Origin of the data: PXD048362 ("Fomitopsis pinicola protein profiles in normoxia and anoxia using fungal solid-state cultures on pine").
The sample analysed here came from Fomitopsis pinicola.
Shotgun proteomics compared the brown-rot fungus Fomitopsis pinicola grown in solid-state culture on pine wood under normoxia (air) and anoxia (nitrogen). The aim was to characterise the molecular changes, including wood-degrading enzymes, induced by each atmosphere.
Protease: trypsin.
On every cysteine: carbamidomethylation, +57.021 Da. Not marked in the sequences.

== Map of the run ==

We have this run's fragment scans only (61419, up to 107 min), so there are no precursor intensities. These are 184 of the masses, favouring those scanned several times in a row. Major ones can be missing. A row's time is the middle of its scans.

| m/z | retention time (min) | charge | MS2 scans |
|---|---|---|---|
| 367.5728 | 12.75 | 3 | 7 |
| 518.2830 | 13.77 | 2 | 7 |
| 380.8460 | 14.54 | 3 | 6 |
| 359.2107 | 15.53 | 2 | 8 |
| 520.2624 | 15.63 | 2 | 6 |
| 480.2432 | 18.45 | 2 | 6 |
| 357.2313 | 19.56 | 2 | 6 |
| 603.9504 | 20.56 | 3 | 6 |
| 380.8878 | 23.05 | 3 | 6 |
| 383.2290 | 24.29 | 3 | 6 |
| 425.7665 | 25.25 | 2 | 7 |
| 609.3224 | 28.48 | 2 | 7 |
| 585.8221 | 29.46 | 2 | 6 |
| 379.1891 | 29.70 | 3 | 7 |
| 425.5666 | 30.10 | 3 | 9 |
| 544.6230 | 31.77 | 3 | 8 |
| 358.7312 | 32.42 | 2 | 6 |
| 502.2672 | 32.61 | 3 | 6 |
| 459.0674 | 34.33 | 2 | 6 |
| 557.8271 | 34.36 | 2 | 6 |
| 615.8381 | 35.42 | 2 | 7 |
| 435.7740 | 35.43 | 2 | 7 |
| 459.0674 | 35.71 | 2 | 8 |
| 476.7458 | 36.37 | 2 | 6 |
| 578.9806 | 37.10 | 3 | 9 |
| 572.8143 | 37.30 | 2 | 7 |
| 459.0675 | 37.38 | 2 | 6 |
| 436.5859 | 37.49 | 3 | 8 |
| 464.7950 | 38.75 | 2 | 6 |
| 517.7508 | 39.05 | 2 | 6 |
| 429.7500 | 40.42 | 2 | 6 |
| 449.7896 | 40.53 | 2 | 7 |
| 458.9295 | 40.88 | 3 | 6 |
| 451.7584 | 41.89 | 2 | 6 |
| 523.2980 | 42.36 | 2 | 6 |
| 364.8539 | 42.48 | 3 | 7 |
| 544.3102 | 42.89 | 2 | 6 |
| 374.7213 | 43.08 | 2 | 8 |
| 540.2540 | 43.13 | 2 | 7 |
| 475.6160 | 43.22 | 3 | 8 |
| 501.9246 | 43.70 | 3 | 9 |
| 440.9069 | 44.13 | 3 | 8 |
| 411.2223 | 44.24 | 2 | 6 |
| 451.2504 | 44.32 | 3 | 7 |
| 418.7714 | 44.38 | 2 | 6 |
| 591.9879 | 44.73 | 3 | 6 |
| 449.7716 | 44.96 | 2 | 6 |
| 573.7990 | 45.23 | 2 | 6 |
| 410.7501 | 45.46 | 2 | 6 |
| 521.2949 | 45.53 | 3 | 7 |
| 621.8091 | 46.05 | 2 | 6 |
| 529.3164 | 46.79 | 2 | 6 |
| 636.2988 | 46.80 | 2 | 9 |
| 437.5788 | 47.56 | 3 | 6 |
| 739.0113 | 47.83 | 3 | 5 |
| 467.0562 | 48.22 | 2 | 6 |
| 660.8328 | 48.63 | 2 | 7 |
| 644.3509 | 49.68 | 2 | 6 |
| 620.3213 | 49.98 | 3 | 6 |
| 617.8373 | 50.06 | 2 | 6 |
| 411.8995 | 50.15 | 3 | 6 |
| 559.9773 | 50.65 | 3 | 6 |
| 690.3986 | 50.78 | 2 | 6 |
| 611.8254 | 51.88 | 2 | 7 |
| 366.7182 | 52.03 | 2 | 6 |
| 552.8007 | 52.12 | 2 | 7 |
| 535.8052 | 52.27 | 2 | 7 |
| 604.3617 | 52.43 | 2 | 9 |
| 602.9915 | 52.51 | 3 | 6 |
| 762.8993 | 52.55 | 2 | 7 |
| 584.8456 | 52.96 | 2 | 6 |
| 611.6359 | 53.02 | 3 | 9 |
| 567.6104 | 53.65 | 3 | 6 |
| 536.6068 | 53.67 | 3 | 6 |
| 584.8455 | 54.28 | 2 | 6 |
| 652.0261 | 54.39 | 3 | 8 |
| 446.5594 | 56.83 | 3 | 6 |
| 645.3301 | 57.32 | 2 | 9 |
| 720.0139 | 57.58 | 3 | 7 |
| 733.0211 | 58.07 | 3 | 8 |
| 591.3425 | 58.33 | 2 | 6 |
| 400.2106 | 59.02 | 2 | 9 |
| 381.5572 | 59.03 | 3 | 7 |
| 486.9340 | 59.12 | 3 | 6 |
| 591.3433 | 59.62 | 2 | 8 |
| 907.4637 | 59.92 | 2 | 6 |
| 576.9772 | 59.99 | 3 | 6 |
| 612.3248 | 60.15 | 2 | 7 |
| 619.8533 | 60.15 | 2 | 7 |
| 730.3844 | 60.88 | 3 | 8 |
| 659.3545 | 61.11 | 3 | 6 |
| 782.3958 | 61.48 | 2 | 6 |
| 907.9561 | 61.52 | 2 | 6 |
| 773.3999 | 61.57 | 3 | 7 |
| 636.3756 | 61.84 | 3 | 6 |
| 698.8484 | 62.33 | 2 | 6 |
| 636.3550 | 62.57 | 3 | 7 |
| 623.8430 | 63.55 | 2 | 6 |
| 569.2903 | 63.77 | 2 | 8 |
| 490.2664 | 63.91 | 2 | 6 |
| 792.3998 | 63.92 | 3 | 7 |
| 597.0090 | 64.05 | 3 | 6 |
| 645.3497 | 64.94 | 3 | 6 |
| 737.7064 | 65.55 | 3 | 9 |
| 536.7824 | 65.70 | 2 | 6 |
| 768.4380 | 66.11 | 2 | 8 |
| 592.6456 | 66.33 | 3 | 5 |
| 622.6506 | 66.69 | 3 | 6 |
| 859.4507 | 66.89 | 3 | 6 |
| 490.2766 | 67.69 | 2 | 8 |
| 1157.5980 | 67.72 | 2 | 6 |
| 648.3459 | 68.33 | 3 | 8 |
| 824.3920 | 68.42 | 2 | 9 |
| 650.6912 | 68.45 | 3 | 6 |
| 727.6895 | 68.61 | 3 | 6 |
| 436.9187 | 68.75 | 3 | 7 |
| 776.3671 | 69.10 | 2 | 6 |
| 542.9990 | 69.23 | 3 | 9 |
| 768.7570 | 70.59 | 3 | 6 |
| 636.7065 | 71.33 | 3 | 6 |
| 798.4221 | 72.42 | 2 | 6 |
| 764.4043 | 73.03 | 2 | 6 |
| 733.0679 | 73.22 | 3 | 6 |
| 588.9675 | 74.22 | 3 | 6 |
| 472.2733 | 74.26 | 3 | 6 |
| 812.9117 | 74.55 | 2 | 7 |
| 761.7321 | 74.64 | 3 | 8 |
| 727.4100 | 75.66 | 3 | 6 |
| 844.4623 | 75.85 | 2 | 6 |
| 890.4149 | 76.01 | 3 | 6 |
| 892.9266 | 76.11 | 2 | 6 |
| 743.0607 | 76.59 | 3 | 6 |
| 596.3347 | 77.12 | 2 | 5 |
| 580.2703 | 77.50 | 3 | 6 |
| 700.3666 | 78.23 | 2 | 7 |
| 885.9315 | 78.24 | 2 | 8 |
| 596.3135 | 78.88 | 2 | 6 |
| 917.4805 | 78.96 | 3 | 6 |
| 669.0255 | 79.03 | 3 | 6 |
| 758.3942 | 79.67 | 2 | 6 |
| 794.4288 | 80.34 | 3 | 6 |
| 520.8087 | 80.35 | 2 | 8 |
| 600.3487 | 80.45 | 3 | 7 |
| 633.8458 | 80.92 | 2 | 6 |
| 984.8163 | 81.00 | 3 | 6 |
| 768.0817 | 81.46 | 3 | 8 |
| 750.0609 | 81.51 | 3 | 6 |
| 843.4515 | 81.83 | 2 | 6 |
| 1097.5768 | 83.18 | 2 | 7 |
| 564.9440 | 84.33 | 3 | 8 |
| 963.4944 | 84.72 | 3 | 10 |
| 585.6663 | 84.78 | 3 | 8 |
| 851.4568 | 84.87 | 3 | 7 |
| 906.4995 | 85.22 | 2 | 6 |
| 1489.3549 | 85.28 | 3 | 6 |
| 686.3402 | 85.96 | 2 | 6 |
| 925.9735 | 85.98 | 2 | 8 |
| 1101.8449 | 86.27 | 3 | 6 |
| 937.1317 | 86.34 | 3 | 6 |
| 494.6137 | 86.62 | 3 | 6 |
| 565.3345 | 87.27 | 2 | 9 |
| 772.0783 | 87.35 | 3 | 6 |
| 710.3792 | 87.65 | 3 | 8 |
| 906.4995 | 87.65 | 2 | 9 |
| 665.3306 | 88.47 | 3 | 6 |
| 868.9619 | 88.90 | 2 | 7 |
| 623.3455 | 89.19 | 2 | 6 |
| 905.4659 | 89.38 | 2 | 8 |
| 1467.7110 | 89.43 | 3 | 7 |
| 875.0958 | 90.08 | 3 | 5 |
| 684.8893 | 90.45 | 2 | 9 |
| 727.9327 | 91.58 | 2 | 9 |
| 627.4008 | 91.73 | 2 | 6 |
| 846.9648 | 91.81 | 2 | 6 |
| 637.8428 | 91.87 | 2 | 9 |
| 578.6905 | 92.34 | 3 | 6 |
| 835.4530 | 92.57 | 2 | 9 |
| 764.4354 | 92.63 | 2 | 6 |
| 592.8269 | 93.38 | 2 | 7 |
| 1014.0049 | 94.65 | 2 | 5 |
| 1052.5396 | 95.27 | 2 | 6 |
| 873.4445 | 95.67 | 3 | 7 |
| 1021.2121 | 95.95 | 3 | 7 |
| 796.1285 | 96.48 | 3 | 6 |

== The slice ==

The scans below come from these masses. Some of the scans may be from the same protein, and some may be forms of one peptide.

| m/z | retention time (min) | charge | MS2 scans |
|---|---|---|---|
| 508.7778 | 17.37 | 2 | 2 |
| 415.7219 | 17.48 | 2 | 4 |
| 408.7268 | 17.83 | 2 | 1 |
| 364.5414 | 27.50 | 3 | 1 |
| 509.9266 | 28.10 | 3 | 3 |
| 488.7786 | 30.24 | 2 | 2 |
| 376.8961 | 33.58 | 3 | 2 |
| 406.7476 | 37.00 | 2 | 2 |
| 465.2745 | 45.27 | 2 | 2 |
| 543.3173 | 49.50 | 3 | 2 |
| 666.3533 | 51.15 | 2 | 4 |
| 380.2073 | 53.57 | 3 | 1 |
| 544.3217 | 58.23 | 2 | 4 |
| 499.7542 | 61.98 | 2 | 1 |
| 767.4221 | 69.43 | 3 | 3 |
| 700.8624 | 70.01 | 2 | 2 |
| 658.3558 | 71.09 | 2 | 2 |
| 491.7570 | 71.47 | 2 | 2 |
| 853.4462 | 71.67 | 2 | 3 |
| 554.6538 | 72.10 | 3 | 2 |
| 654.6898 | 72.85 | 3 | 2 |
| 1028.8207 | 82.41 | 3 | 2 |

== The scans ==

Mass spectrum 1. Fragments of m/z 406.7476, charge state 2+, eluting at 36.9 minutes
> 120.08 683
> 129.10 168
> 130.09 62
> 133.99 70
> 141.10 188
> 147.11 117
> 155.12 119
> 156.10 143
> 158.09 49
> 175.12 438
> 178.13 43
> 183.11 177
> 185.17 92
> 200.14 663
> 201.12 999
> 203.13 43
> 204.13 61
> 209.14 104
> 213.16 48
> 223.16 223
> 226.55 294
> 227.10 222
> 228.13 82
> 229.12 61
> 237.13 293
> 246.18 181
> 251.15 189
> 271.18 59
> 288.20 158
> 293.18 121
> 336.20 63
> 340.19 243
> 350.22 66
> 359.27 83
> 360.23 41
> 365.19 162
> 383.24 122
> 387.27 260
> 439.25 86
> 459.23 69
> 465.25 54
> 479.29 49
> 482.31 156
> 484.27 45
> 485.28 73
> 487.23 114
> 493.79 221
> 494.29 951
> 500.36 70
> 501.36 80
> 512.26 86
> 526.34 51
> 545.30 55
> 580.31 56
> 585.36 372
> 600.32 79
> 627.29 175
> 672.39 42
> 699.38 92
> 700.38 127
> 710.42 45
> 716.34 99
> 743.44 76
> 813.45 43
Fragment annotation: 147.11: y1; 246.18: y2; 359.27: y3; 585.36: y5; 293.18: y5++; 228.13: b2; 129.10: y1-H2O; 130.09: y1-NH3; 200.14: a2
What it could be:
- NLPEIVK (25%)
- something else (75%)
Protein: C-1-tetrahydrofolate synthase, cytoplasmic (FOMPIDRAFT_1126251, S8DZW3, Fomitopsis schrenkii), if the peptide is right

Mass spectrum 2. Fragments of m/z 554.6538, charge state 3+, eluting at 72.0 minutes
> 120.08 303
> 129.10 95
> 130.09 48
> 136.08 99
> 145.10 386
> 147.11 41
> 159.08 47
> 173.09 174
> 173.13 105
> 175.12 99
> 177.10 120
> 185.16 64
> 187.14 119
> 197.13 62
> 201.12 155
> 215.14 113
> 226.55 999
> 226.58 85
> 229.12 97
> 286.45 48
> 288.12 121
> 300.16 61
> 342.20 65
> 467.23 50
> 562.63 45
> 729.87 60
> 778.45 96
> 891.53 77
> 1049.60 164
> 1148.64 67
Fragment annotation: 147.11: y1; 197.13: y3++; 778.45: y7; 891.53: y8; 1049.60: y10; 173.09: b2; 288.12: b3; 129.10: y1-H2O; 130.09: y1-NH3; 145.10: a2; 300.16: int. ADI; 342.20: int. DIL; 120.08: F immonium
What it could be:
- TADILVSAIGKAEFVK (90%)
Protein: C-1-tetrahydrofolate synthase, cytoplasmic (FOMPIDRAFT_1126251, S8DZW3, Fomitopsis schrenkii)

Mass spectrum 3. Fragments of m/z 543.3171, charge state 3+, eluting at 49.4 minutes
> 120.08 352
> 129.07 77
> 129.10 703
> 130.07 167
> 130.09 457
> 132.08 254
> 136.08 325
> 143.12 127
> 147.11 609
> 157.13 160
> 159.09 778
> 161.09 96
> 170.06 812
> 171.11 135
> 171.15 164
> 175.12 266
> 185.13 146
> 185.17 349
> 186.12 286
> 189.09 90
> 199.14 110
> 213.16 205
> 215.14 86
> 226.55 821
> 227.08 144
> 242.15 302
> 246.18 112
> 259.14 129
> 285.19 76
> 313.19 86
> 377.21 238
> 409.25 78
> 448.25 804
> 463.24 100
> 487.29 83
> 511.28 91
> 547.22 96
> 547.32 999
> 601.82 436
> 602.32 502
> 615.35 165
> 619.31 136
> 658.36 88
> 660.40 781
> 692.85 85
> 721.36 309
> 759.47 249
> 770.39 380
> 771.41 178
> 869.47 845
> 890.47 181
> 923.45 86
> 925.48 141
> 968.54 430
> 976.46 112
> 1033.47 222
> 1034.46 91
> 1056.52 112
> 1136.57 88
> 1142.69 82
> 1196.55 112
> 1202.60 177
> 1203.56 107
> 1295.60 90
Fragment annotation: 175.12: y1; 377.21: y3; 448.25: y4; 547.32: y5; 660.40: y6; 759.47: y7; 189.09: b2; 487.29: b5; 869.47: b9; 968.54: b10; 259.14: y2-NH3; 161.09: a2
What it could be:
- TSGLKPDAVVIVATTR (99%)
Protein: C-1-tetrahydrofolate synthase, cytoplasmic (FOMPIDRAFT_1126251, S8DZW3, Fomitopsis schrenkii)

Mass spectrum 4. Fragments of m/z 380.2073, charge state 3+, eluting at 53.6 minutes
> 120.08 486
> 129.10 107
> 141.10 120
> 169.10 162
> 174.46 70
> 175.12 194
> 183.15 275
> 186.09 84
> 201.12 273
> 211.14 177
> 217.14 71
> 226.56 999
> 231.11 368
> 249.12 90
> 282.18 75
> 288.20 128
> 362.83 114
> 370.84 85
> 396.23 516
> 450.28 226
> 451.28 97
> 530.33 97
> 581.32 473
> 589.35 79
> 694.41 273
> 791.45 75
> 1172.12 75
Fragment annotation: 175.12: y1; 450.28: y3; 581.32: y4; 694.41: y5; 791.45: y6; 396.23: y6++; 249.12: a2; 141.10: int. AP-CO; 169.10: int. AP; 183.15: int. PL-CO; 211.14: int. PL; 282.18: int. APL; 120.08: F immonium
What it could be:
- EFAPLMFKR (99%)
Protein: C-1-tetrahydrofolate synthase, cytoplasmic (FOMPIDRAFT_1126251, S8DZW3, Fomitopsis schrenkii)

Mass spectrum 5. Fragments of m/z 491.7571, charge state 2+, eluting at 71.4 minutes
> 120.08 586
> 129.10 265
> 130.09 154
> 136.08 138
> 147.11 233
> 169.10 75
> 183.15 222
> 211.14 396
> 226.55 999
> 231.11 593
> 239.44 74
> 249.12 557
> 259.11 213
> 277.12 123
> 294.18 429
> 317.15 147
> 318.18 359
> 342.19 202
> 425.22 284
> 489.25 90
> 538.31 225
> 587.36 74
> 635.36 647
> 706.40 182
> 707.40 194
Against scan 4, this peptide measures about 156.10 Da lighter. Shifted by that mass, divided by the ion's charge: scan 4's y3 to 294.18 (y2 here), y4 to 425.22 (y3 here), y5 to 538.31 (y4 here), y6 to 635.36 (y5 here), y6++ to 318.18 (y5++ here).
Fragment annotation: 147.11: y1; 294.18: y2; 425.22: y3; 538.31: y4; 635.36: y5; 318.18: y5++; 706.40: y6; 277.12: b2; 129.10: y1-H2O; 130.09: y1-NH3; 259.11: b2-H2O; 249.12: a2; 169.10: int. AP; 183.15: int. PL-CO; 211.14: int. PL; 342.19: int. PLM; 120.08: F immonium
What it could be:
- EFAPLMFK (99%)
Protein: C-1-tetrahydrofolate synthase, cytoplasmic (FOMPIDRAFT_1126251, S8DZW3, Fomitopsis schrenkii)

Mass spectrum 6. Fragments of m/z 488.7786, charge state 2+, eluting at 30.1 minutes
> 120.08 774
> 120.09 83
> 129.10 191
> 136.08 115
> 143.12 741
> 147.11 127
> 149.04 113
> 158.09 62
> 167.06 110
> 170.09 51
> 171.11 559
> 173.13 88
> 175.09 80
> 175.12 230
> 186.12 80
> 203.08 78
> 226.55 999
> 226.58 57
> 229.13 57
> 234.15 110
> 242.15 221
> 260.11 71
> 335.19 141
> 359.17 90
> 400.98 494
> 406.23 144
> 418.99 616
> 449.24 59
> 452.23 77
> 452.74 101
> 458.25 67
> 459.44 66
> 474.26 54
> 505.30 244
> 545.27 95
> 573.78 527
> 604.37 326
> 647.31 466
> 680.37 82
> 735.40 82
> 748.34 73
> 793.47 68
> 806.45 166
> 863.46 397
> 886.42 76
Fragment annotation: 147.11: y1; 234.15: y2; 335.19: y3; 406.23: y4; 505.30: y5; 604.37: y6; 806.45: y8; 863.46: y9; 171.11: b2; 242.15: b3; 129.10: y1-H2O; 143.12: a2; 260.11: int. GAM; 359.17: int. GAMV
What it could be:
- LGAMVVATSK (99%)
Protein: C-1-tetrahydrofolate synthase, cytoplasmic (FOMPIDRAFT_1126251, S8DZW3, Fomitopsis schrenkii)

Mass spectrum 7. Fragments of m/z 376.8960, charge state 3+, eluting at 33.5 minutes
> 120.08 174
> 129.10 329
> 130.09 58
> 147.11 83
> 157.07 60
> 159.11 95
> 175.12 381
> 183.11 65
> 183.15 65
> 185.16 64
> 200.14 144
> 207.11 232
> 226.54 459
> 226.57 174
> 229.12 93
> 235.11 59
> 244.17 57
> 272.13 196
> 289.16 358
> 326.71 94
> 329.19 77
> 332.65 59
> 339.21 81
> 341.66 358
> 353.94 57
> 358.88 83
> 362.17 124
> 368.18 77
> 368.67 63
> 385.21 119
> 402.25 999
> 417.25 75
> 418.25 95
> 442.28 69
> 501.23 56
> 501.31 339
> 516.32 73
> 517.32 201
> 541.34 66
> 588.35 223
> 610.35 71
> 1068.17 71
Fragment annotation: 175.12: y1; 289.16: y2; 402.25: y3; 501.31: y4; 588.35: y5; 200.14: b2; 541.34: b5; 272.13: y2-NH3; 385.21: y3-NH3; 183.11: b2-NH3; 610.35: b6-H2O; 229.12: int. VE
What it could be:
- AKVELSVLNR (99%)
Protein: C-1-tetrahydrofolate synthase, cytoplasmic (FOMPIDRAFT_1126251, S8DZW3, Fomitopsis schrenkii)

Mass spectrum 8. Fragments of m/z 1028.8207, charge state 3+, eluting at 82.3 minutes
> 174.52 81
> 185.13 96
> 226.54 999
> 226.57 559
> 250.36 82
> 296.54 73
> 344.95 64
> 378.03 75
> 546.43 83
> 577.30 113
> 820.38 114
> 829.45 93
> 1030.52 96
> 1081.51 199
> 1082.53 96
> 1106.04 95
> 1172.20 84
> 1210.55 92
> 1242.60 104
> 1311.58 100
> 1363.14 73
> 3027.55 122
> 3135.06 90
Fragment annotation: 577.30: y5; 820.38: y8; 1081.51: y11; 1210.55: y12; 1311.58: y13; 1106.04: y21++; 1242.60: y24++; 185.13: b2; 1363.14: y26-NH3++
What it could be:
- LAGTEEGDTPDRVGYVLTEGGFGADMGLEK (90%)
Protein: C-1-tetrahydrofolate synthase, cytoplasmic (FOMPIDRAFT_1126251, S8DZW3, Fomitopsis schrenkii)

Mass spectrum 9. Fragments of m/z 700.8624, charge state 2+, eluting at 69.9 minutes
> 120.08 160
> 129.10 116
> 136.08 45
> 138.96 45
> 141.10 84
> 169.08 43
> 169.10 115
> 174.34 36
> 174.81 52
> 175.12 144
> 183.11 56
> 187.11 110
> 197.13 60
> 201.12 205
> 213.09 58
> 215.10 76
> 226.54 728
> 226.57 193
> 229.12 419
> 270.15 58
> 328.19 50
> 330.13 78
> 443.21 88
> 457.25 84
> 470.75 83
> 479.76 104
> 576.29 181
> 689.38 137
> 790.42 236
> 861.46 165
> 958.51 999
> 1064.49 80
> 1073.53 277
Fragment annotation: 175.12: y1; 576.29: y4; 689.38: y5; 790.42: y6; 861.46: y7; 958.51: y8; 479.76: y8++; 1073.53: y9; 229.12: b2; 328.19: b3; 443.21: b4; 470.75: y8-H2O++; 201.12: a2; 141.10: int. PA-CO; 169.10: int. PA; 187.11: int. DV-CO; 213.09: int. DP; 215.10: int. DV; 270.15: int. PAT; 330.13: int. DVD
What it could be:
- LDVDPATITWNR (99%)
Protein: C-1-tetrahydrofolate synthase, cytoplasmic (FOMPIDRAFT_1126251, S8DZW3, Fomitopsis schrenkii)

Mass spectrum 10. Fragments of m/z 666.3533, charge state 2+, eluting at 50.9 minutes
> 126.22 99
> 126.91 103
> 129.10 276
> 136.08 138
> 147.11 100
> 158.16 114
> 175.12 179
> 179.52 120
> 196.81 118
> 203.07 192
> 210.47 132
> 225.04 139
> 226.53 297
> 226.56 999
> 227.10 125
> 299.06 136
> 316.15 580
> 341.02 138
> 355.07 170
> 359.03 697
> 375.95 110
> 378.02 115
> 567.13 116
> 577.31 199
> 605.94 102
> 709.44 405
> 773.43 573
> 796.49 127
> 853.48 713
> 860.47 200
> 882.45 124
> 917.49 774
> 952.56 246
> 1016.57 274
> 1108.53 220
Fragment annotation: 175.12: y1; 577.31: y5; 773.43: y7; 860.47: y8; 917.49: y9; 203.07: b2; 316.15: b3; 709.44: y7-CH4SO; 853.48: y9-CH4SO; 952.56: y10-CH4SO
What it could be:
- SDIVGSPVAAM[+15.9949]LR (99%)
Protein: C-1-tetrahydrofolate synthase, cytoplasmic (FOMPIDRAFT_1126251, S8DZW3, Fomitopsis schrenkii)

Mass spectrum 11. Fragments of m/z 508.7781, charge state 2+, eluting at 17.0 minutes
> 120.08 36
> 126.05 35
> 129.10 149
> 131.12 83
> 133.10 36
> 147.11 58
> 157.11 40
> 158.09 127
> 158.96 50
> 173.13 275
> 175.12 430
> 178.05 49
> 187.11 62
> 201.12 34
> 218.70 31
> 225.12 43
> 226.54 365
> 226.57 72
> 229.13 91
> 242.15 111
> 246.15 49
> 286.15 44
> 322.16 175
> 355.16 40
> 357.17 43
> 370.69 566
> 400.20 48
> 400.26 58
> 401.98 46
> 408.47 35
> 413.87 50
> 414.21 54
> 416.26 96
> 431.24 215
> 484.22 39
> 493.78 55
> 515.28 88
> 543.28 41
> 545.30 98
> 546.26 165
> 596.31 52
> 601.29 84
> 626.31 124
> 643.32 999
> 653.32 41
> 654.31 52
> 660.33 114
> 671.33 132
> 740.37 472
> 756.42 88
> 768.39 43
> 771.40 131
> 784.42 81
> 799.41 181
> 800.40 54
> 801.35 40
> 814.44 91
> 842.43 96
Fragment annotation: 175.12: y1; 246.15: y2; 416.26: y4; 545.30: y5; 660.33: y6; 201.12: b2; 601.29: b5; 771.40: b7; 842.43: b8; 157.11: y1-H2O; 158.09: y1-NH3; 229.13: y2-NH3; 322.16: y6-NH3++; 799.41: y7-NH3; 400.20: y7-NH3++; 173.13: a2; 814.44: a8; 242.15: int. VAA
What it could be:
- SIRDEVAAR (99%)
Protein: C-1-tetrahydrofolate synthase, cytoplasmic (FOMPIDRAFT_1126251, S8DZW3, Fomitopsis schrenkii)

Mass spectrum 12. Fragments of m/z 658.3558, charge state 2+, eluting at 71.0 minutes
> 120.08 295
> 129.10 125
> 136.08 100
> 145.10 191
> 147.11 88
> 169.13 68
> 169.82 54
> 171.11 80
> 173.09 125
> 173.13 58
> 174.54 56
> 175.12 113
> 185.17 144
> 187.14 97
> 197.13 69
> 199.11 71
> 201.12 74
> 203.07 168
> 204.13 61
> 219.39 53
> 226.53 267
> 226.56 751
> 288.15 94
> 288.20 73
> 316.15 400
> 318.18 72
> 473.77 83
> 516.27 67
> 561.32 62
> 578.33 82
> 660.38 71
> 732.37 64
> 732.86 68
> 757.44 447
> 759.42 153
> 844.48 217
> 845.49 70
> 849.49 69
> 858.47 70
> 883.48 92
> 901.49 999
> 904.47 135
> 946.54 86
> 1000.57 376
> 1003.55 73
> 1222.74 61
Against scan 10, the neutral mass is about 15.99 Da lighter. Shared peaks include scan 10's b2, b3 and y1. Moved by the same mass: that scan's y5 to 561.32, y7 to 757.44, y8 to 844.48, y9 to 901.49.
Fragment annotation: 175.12: y1; 288.20: y2; 561.32: y5; 660.38: y6; 757.44: y7; 844.48: y8; 901.49: y9; 1000.57: y10; 203.07: b2; 316.15: b3; 883.48: y9-H2O; 288.15: a3; 169.13: int. PV-CO; 171.11: int. VA; 197.13: int. PV
What it could be:
- SDIVGSPVAAMLR (99%)
Protein: C-1-tetrahydrofolate synthase, cytoplasmic (FOMPIDRAFT_1126251, S8DZW3, Fomitopsis schrenkii)

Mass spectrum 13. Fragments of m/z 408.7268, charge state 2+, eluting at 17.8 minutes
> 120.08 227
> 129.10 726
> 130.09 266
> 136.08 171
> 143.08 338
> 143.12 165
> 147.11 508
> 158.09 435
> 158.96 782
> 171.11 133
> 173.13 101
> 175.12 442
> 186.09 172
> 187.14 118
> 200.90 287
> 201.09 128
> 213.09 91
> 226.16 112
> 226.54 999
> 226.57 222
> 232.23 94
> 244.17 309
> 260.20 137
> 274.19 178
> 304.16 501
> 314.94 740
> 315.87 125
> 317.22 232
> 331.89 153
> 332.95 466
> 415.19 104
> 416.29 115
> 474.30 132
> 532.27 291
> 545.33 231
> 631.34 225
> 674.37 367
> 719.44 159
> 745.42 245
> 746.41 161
Fragment annotation: 147.11: y1; 260.20: y2; 317.22: y3; 416.29: y4; 545.33: y5; 674.37: y6; 745.42: y7; 143.08: b2; 129.10: y1-H2O; 130.09: y1-NH3
What it could be:
- AAEEVGIK (99%)
Protein: C-1-tetrahydrofolate synthase, cytoplasmic (FOMPIDRAFT_1126251, S8DZW3, Fomitopsis schrenkii)

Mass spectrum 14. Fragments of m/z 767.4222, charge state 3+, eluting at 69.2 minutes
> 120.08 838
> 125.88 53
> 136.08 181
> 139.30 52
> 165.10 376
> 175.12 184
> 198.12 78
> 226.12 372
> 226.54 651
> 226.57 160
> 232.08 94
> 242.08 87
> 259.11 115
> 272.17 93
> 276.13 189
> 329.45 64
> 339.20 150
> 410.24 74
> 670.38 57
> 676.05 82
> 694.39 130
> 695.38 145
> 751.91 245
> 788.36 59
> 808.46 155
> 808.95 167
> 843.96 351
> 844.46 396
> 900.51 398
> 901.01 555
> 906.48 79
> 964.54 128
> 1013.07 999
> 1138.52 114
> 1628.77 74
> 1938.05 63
Fragment annotation: 175.12: y1; 694.39: y6; 906.48: y8; 695.38: y13++; 751.91: y14++; 808.46: y15++; 843.96: y16++; 900.51: y17++; 964.54: y18++; 1013.07: y19++; 276.13: b2; 259.11: b2-NH3; 198.12: int. QP-CO; 226.12: int. QP; 339.20: int. PQL; 410.24: int. PQLA; 120.08: F immonium; 136.08: Y immonium; 844.46: y16++ isotope; 901.01: y17++ isotope
What it could be:
- FQPQLAIIQAGARPDSAVYVR (99%)
Protein: C-1-tetrahydrofolate synthase, cytoplasmic (FOMPIDRAFT_1126251, S8DZW3, Fomitopsis schrenkii)

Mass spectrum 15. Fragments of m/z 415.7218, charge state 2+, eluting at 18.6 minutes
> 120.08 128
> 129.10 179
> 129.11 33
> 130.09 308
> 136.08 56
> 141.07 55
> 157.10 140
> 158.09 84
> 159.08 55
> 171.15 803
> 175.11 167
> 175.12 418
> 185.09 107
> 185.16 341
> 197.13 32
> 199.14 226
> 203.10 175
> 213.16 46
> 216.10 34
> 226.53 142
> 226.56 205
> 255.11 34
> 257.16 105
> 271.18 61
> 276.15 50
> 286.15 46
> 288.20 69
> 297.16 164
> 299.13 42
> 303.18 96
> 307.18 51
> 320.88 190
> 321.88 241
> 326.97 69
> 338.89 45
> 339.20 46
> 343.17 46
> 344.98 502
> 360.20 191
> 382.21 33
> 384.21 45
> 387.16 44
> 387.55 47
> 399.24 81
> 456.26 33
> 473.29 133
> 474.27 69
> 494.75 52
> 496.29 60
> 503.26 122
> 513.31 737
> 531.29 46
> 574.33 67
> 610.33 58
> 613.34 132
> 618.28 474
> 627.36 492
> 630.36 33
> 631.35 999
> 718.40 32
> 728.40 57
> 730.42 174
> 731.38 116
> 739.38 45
Fragment annotation: 175.12: y1; 503.26: y4; 618.28: y5; 731.38: y6; 213.16: b2; 158.09: y1-NH3; 387.16: y3-NH3; 185.16: a2; 129.11: R immonium
What it could be:
- VIDVNDR (95%)
Protein: C-1-tetrahydrofolate synthase, cytoplasmic (FOMPIDRAFT_1126251, S8DZW3, Fomitopsis schrenkii)
Probable second peptide in the scan: VVGTIGAGR, charge 2, m/z 415.25; its peaks: 199.14: b2; 303.18: y3; 360.20: y4; 473.29: y5; 574.33: y6; 631.35: y7; 730.42: y8

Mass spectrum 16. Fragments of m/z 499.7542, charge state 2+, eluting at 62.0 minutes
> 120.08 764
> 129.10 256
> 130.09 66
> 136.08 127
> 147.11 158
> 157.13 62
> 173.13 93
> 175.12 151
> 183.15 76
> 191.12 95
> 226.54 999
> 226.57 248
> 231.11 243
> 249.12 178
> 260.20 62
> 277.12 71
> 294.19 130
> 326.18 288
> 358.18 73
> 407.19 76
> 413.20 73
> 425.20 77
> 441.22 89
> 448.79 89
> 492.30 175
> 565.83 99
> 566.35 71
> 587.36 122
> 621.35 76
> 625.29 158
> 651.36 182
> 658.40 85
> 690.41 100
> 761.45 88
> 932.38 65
Compared with scan 5, this peptide measures about 15.99 Da heavier. Shared peaks include that scan's b2, y1 and y2. Shifted by that mass, divided by the ion's charge: that scan's y3 to 441.22, y5 to 651.36, y5++ to 326.18.
Fragment annotation: 147.11: y1; 294.19: y2; 441.22: y3; 651.36: y5; 326.18: y5++; 277.12: b2; 129.10: y1-H2O; 130.09: y1-NH3; 587.36: y5-CH4SO; 658.40: y6-CH4SO; 249.12: a2; 358.18: int. PLM[+15.9949]; 120.08: F immonium
What it could be:
- EFAPLM[+15.9949]FK (99%)
Protein: C-1-tetrahydrofolate synthase, cytoplasmic (FOMPIDRAFT_1126251, S8DZW3, Fomitopsis schrenkii)

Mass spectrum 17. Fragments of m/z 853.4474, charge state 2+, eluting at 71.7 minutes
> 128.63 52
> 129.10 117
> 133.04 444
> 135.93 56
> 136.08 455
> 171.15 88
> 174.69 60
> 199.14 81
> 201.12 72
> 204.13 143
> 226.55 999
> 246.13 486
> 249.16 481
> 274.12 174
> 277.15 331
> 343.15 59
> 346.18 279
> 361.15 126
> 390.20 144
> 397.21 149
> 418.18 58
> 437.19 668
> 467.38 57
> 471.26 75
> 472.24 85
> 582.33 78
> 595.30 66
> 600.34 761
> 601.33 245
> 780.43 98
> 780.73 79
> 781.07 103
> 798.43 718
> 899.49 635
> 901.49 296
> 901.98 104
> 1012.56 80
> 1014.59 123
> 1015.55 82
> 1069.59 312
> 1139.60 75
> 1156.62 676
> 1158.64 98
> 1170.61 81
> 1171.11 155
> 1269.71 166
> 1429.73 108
Fragment annotation: 204.13: y2; 390.20: y4; 600.34: y6; 798.43: y8; 899.49: y9; 1012.56: y10; 1069.59: y11; 1156.62: y12; 1269.71: y13; 1429.73: y14; 277.15: b2; 437.19: b3; 129.10: y1-H2O; 582.33: y6-H2O; 780.43: y8-H2O; 1139.60: y12-NH3; 249.16: a2; 201.12: int. IS; 246.13: int. IC-CO; 274.12: int. IC; 343.15: int. CIS-H2O; 361.15: int. CIS; 397.21: int. TPTP; 133.04: C(cam) immonium; 136.08: Y immonium
What it could be:
- YICISGITPTPLGEGK (99%)
Protein: C-1-tetrahydrofolate synthase, cytoplasmic (FOMPIDRAFT_1126251, S8DZW3, Fomitopsis schrenkii)

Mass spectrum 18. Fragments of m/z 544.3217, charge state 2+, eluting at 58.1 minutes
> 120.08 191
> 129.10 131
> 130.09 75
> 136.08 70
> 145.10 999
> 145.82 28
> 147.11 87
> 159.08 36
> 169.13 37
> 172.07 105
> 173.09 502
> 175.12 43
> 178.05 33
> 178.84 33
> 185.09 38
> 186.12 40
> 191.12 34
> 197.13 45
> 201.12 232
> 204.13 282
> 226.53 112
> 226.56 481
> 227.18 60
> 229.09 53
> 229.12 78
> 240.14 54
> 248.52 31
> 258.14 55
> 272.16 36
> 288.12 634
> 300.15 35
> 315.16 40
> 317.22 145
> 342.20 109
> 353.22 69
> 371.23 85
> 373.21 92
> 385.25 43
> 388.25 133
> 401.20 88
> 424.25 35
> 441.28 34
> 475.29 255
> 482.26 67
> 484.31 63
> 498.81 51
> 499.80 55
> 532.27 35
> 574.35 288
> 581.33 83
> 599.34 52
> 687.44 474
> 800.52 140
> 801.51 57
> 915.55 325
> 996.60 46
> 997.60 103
Against scan 2, the neutral mass is about 574.31 Da lighter. The peaks in common include that scan's b2, b3 and y1. Moved by the same mass: scan 2's y7 to 204.13 (y2 here), y8 to 317.22 (y3 here), y10 to 475.29 (y5 here).
Fragment annotation: 147.11: y1; 204.13: y2; 317.22: y3; 388.25: y4; 475.29: y5; 574.35: y6; 687.44: y7; 800.52: y8; 915.55: y9; 173.09: b2; 288.12: b3; 401.20: b4; 129.10: y1-H2O; 130.09: y1-NH3; 186.12: y2-H2O; 371.23: y4-NH3; 145.10: a2; 373.21: a4; 159.08: int. SA; 201.12: int. DI-CO; 227.18: int. IL; 229.12: int. DI; 240.14: int. VSA-H2O; 258.14: int. VSA; 272.16: int. SAI; 300.15: int. ADI; 342.20: int. DIL
What it could be:
- TADILVSAIGK (99%)
Protein: C-1-tetrahydrofolate synthase, cytoplasmic (FOMPIDRAFT_1126251, S8DZW3, Fomitopsis schrenkii)

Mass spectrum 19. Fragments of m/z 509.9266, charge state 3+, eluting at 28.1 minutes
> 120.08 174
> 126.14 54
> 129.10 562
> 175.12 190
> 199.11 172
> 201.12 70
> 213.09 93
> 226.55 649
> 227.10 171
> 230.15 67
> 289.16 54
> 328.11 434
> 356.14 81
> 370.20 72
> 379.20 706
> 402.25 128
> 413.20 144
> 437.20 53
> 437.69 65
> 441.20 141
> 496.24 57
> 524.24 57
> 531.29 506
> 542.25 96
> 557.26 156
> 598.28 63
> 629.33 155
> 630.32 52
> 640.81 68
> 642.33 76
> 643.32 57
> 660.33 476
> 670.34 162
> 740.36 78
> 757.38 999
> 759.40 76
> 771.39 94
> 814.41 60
Fragment annotation: 175.12: y1; 289.16: y2; 402.25: y3; 531.29: y4; 660.33: y5; 757.38: y6; 379.20: y6++; 230.15: b2; 557.26: b5; 670.34: b6; 771.39: b7; 740.36: y6-NH3; 370.20: y6-H2O++; 640.81: y11-H2O++; 199.11: int. TP; 213.09: int. PD; 227.10: int. PE; 328.11: int. PDD; 356.14: int. PEE; 441.20: int. PDDL; 542.25: int. PDDLT
What it could be:
- TKPDDLTPEEINR (99%)
Protein: C-1-tetrahydrofolate synthase, cytoplasmic (FOMPIDRAFT_1126251, S8DZW3, Fomitopsis schrenkii)

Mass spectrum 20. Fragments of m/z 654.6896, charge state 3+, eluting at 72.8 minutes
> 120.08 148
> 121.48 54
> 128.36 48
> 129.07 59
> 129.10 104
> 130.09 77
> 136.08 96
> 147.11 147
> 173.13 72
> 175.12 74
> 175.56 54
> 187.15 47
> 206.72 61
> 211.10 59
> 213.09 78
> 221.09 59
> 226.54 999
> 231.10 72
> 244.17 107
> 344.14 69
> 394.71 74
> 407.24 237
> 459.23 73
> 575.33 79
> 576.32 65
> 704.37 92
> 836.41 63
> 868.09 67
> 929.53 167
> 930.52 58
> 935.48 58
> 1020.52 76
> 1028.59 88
Fragment annotation: 147.11: y1; 244.17: y4++; 929.53: y8; 1028.59: y9; 407.24: b4; 575.33: b6; 704.37: b7; 129.10: y1-H2O; 130.09: y1-NH3; 344.14: int. EVD
What it could be:
- HVAVPAETEVDEVVQIVK (90%)
Protein: C-1-tetrahydrofolate synthase, cytoplasmic (FOMPIDRAFT_1126251, S8DZW3, Fomitopsis schrenkii)

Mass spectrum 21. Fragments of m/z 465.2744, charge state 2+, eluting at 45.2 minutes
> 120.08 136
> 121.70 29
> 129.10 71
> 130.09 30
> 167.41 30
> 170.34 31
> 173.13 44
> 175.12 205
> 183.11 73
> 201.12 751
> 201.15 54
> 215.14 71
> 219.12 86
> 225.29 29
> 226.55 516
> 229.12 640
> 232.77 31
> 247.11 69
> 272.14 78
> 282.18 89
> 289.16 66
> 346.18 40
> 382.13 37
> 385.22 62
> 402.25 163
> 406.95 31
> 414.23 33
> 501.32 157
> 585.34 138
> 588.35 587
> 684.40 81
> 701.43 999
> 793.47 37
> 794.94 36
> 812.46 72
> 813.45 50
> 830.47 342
Relative to scan 7, the neutral mass is about 199.13 Da lighter. Recurring here: that scan's y1, y2, y3, y4 and y5.
Fragment annotation: 175.12: y1; 289.16: y2; 402.25: y3; 501.32: y4; 588.35: y5; 701.43: y6; 830.47: y7; 229.12: b2; 272.14: y2-NH3; 385.22: y3-NH3; 684.40: y6-NH3; 812.46: y7-H2O; 201.12: a2; 414.23: int. SVLN
What it could be:
- VELSVLNR (99%)
Protein: C-1-tetrahydrofolate synthase, cytoplasmic (FOMPIDRAFT_1126251, S8DZW3, Fomitopsis schrenkii)

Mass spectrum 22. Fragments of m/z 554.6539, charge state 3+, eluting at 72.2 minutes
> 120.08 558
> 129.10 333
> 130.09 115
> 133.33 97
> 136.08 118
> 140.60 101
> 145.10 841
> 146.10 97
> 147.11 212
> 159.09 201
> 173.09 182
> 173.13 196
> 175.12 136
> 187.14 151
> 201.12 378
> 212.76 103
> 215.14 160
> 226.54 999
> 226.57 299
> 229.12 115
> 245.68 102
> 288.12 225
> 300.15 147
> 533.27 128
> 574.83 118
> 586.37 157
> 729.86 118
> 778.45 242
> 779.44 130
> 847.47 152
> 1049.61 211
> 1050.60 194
The same precursor as scan 2 and at about the same time. The peaks in common include scan 2's b2, b3, y1, y7 and y10.
Fragment annotation: 147.11: y1; 778.45: y7; 1049.61: y10; 574.83: y11++; 173.09: b2; 288.12: b3; 129.10: y1-H2O; 130.09: y1-NH3; 145.10: a2; 120.08: F immonium; 146.10: a2 isotope
What it could be:
- TADILVSAIGKAEFVK (90%)
Protein: C-1-tetrahydrofolate synthase, cytoplasmic (FOMPIDRAFT_1126251, S8DZW3, Fomitopsis schrenkii)

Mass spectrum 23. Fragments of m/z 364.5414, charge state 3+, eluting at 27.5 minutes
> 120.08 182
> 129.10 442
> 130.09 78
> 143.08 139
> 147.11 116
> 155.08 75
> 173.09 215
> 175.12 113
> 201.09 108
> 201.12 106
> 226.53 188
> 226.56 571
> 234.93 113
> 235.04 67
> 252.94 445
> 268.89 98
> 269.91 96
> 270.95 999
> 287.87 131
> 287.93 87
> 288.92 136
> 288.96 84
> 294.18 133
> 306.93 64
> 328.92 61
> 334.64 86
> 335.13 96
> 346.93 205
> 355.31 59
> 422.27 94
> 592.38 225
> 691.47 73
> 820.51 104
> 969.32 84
Against scan 13, the neutral mass is about 275.16 Da heavier. Shared peaks include scan 13's b2 and y1. Moved by the same mass: scan 13's y3 to 592.38 (y5 here), y5 to 820.51 (y7 here).
Fragment annotation: 147.11: y1; 294.18: y2; 422.27: y3; 592.38: y5; 820.51: y7; 143.08: b2; 129.10: y1-H2O; 130.09: y1-NH3; 120.08: F immonium
What it could be:
- AAEEVGIKFK (99%)
Protein: C-1-tetrahydrofolate synthase, cytoplasmic (FOMPIDRAFT_1126251, S8DZW3, Fomitopsis schrenkii)

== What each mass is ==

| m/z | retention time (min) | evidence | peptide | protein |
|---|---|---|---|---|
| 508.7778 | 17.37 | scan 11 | SIRDEVAAR | C-1-tetrahydrofolate synthase, cytoplasmic (S8DZW3) |
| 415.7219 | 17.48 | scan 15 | VIDVNDR | C-1-tetrahydrofolate synthase, cytoplasmic (S8DZW3) |
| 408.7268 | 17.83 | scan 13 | AAEEVGIK | C-1-tetrahydrofolate synthase, cytoplasmic (S8DZW3) |
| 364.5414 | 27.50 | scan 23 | AAEEVGIKFK | C-1-tetrahydrofolate synthase, cytoplasmic (S8DZW3) |
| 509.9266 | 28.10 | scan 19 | TKPDDLTPEEINR | C-1-tetrahydrofolate synthase, cytoplasmic (S8DZW3) |
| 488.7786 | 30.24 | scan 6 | LGAMVVATSK | C-1-tetrahydrofolate synthase, cytoplasmic (S8DZW3) |
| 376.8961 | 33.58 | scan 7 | AKVELSVLNR | C-1-tetrahydrofolate synthase, cytoplasmic (S8DZW3) |
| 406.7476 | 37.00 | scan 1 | NLPEIVK (only a guess) | C-1-tetrahydrofolate synthase, cytoplasmic (S8DZW3), if the peptide is right |
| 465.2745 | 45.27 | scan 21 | VELSVLNR | C-1-tetrahydrofolate synthase, cytoplasmic (S8DZW3) |
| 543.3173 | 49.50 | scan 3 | TSGLKPDAVVIVATTR | C-1-tetrahydrofolate synthase, cytoplasmic (S8DZW3) |
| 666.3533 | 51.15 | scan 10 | SDIVGSPVAAM[+15.9949]LR | C-1-tetrahydrofolate synthase, cytoplasmic (S8DZW3) |
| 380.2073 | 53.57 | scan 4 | EFAPLMFKR | C-1-tetrahydrofolate synthase, cytoplasmic (S8DZW3) |
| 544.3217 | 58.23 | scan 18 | TADILVSAIGK | C-1-tetrahydrofolate synthase, cytoplasmic (S8DZW3) |
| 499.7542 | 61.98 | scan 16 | EFAPLM[+15.9949]FK | C-1-tetrahydrofolate synthase, cytoplasmic (S8DZW3) |
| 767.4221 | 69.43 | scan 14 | FQPQLAIIQAGARPDSAVYVR | C-1-tetrahydrofolate synthase, cytoplasmic (S8DZW3) |
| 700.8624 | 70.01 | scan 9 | LDVDPATITWNR | C-1-tetrahydrofolate synthase, cytoplasmic (S8DZW3) |
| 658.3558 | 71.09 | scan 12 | SDIVGSPVAAMLR | C-1-tetrahydrofolate synthase, cytoplasmic (S8DZW3) |
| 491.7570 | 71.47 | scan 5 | EFAPLMFK | C-1-tetrahydrofolate synthase, cytoplasmic (S8DZW3) |
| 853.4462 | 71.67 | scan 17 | YICISGITPTPLGEGK | C-1-tetrahydrofolate synthase, cytoplasmic (S8DZW3) |
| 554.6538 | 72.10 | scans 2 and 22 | TADILVSAIGKAEFVK | C-1-tetrahydrofolate synthase, cytoplasmic (S8DZW3) |
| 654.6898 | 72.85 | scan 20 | HVAVPAETEVDEVVQIVK | C-1-tetrahydrofolate synthase, cytoplasmic (S8DZW3) |
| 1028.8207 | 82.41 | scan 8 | LAGTEEGDTPDRVGYVLTEGGFGADMGLEK | C-1-tetrahydrofolate synthase, cytoplasmic (S8DZW3) |

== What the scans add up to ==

- Scans 2, 3, 4, 5, 6, 7, 8, 9, 10, 11, 12, 13, 14, 15, 16, 17, 18, 19, 20, 21, 22 and 23: 19 peptides of C-1-tetrahydrofolate synthase, cytoplasmic (FOMPIDRAFT_1126251, S8DZW3, Fomitopsis schrenkii). These scans cover residues 19-27, 38-58, 63-90, 179-191, 213-228, 356-365, 374-389, 491-499, 508-520, 524-542, 589-598, 661-690 and 698-713 of its 946 residues. Scan 1 may belong here too.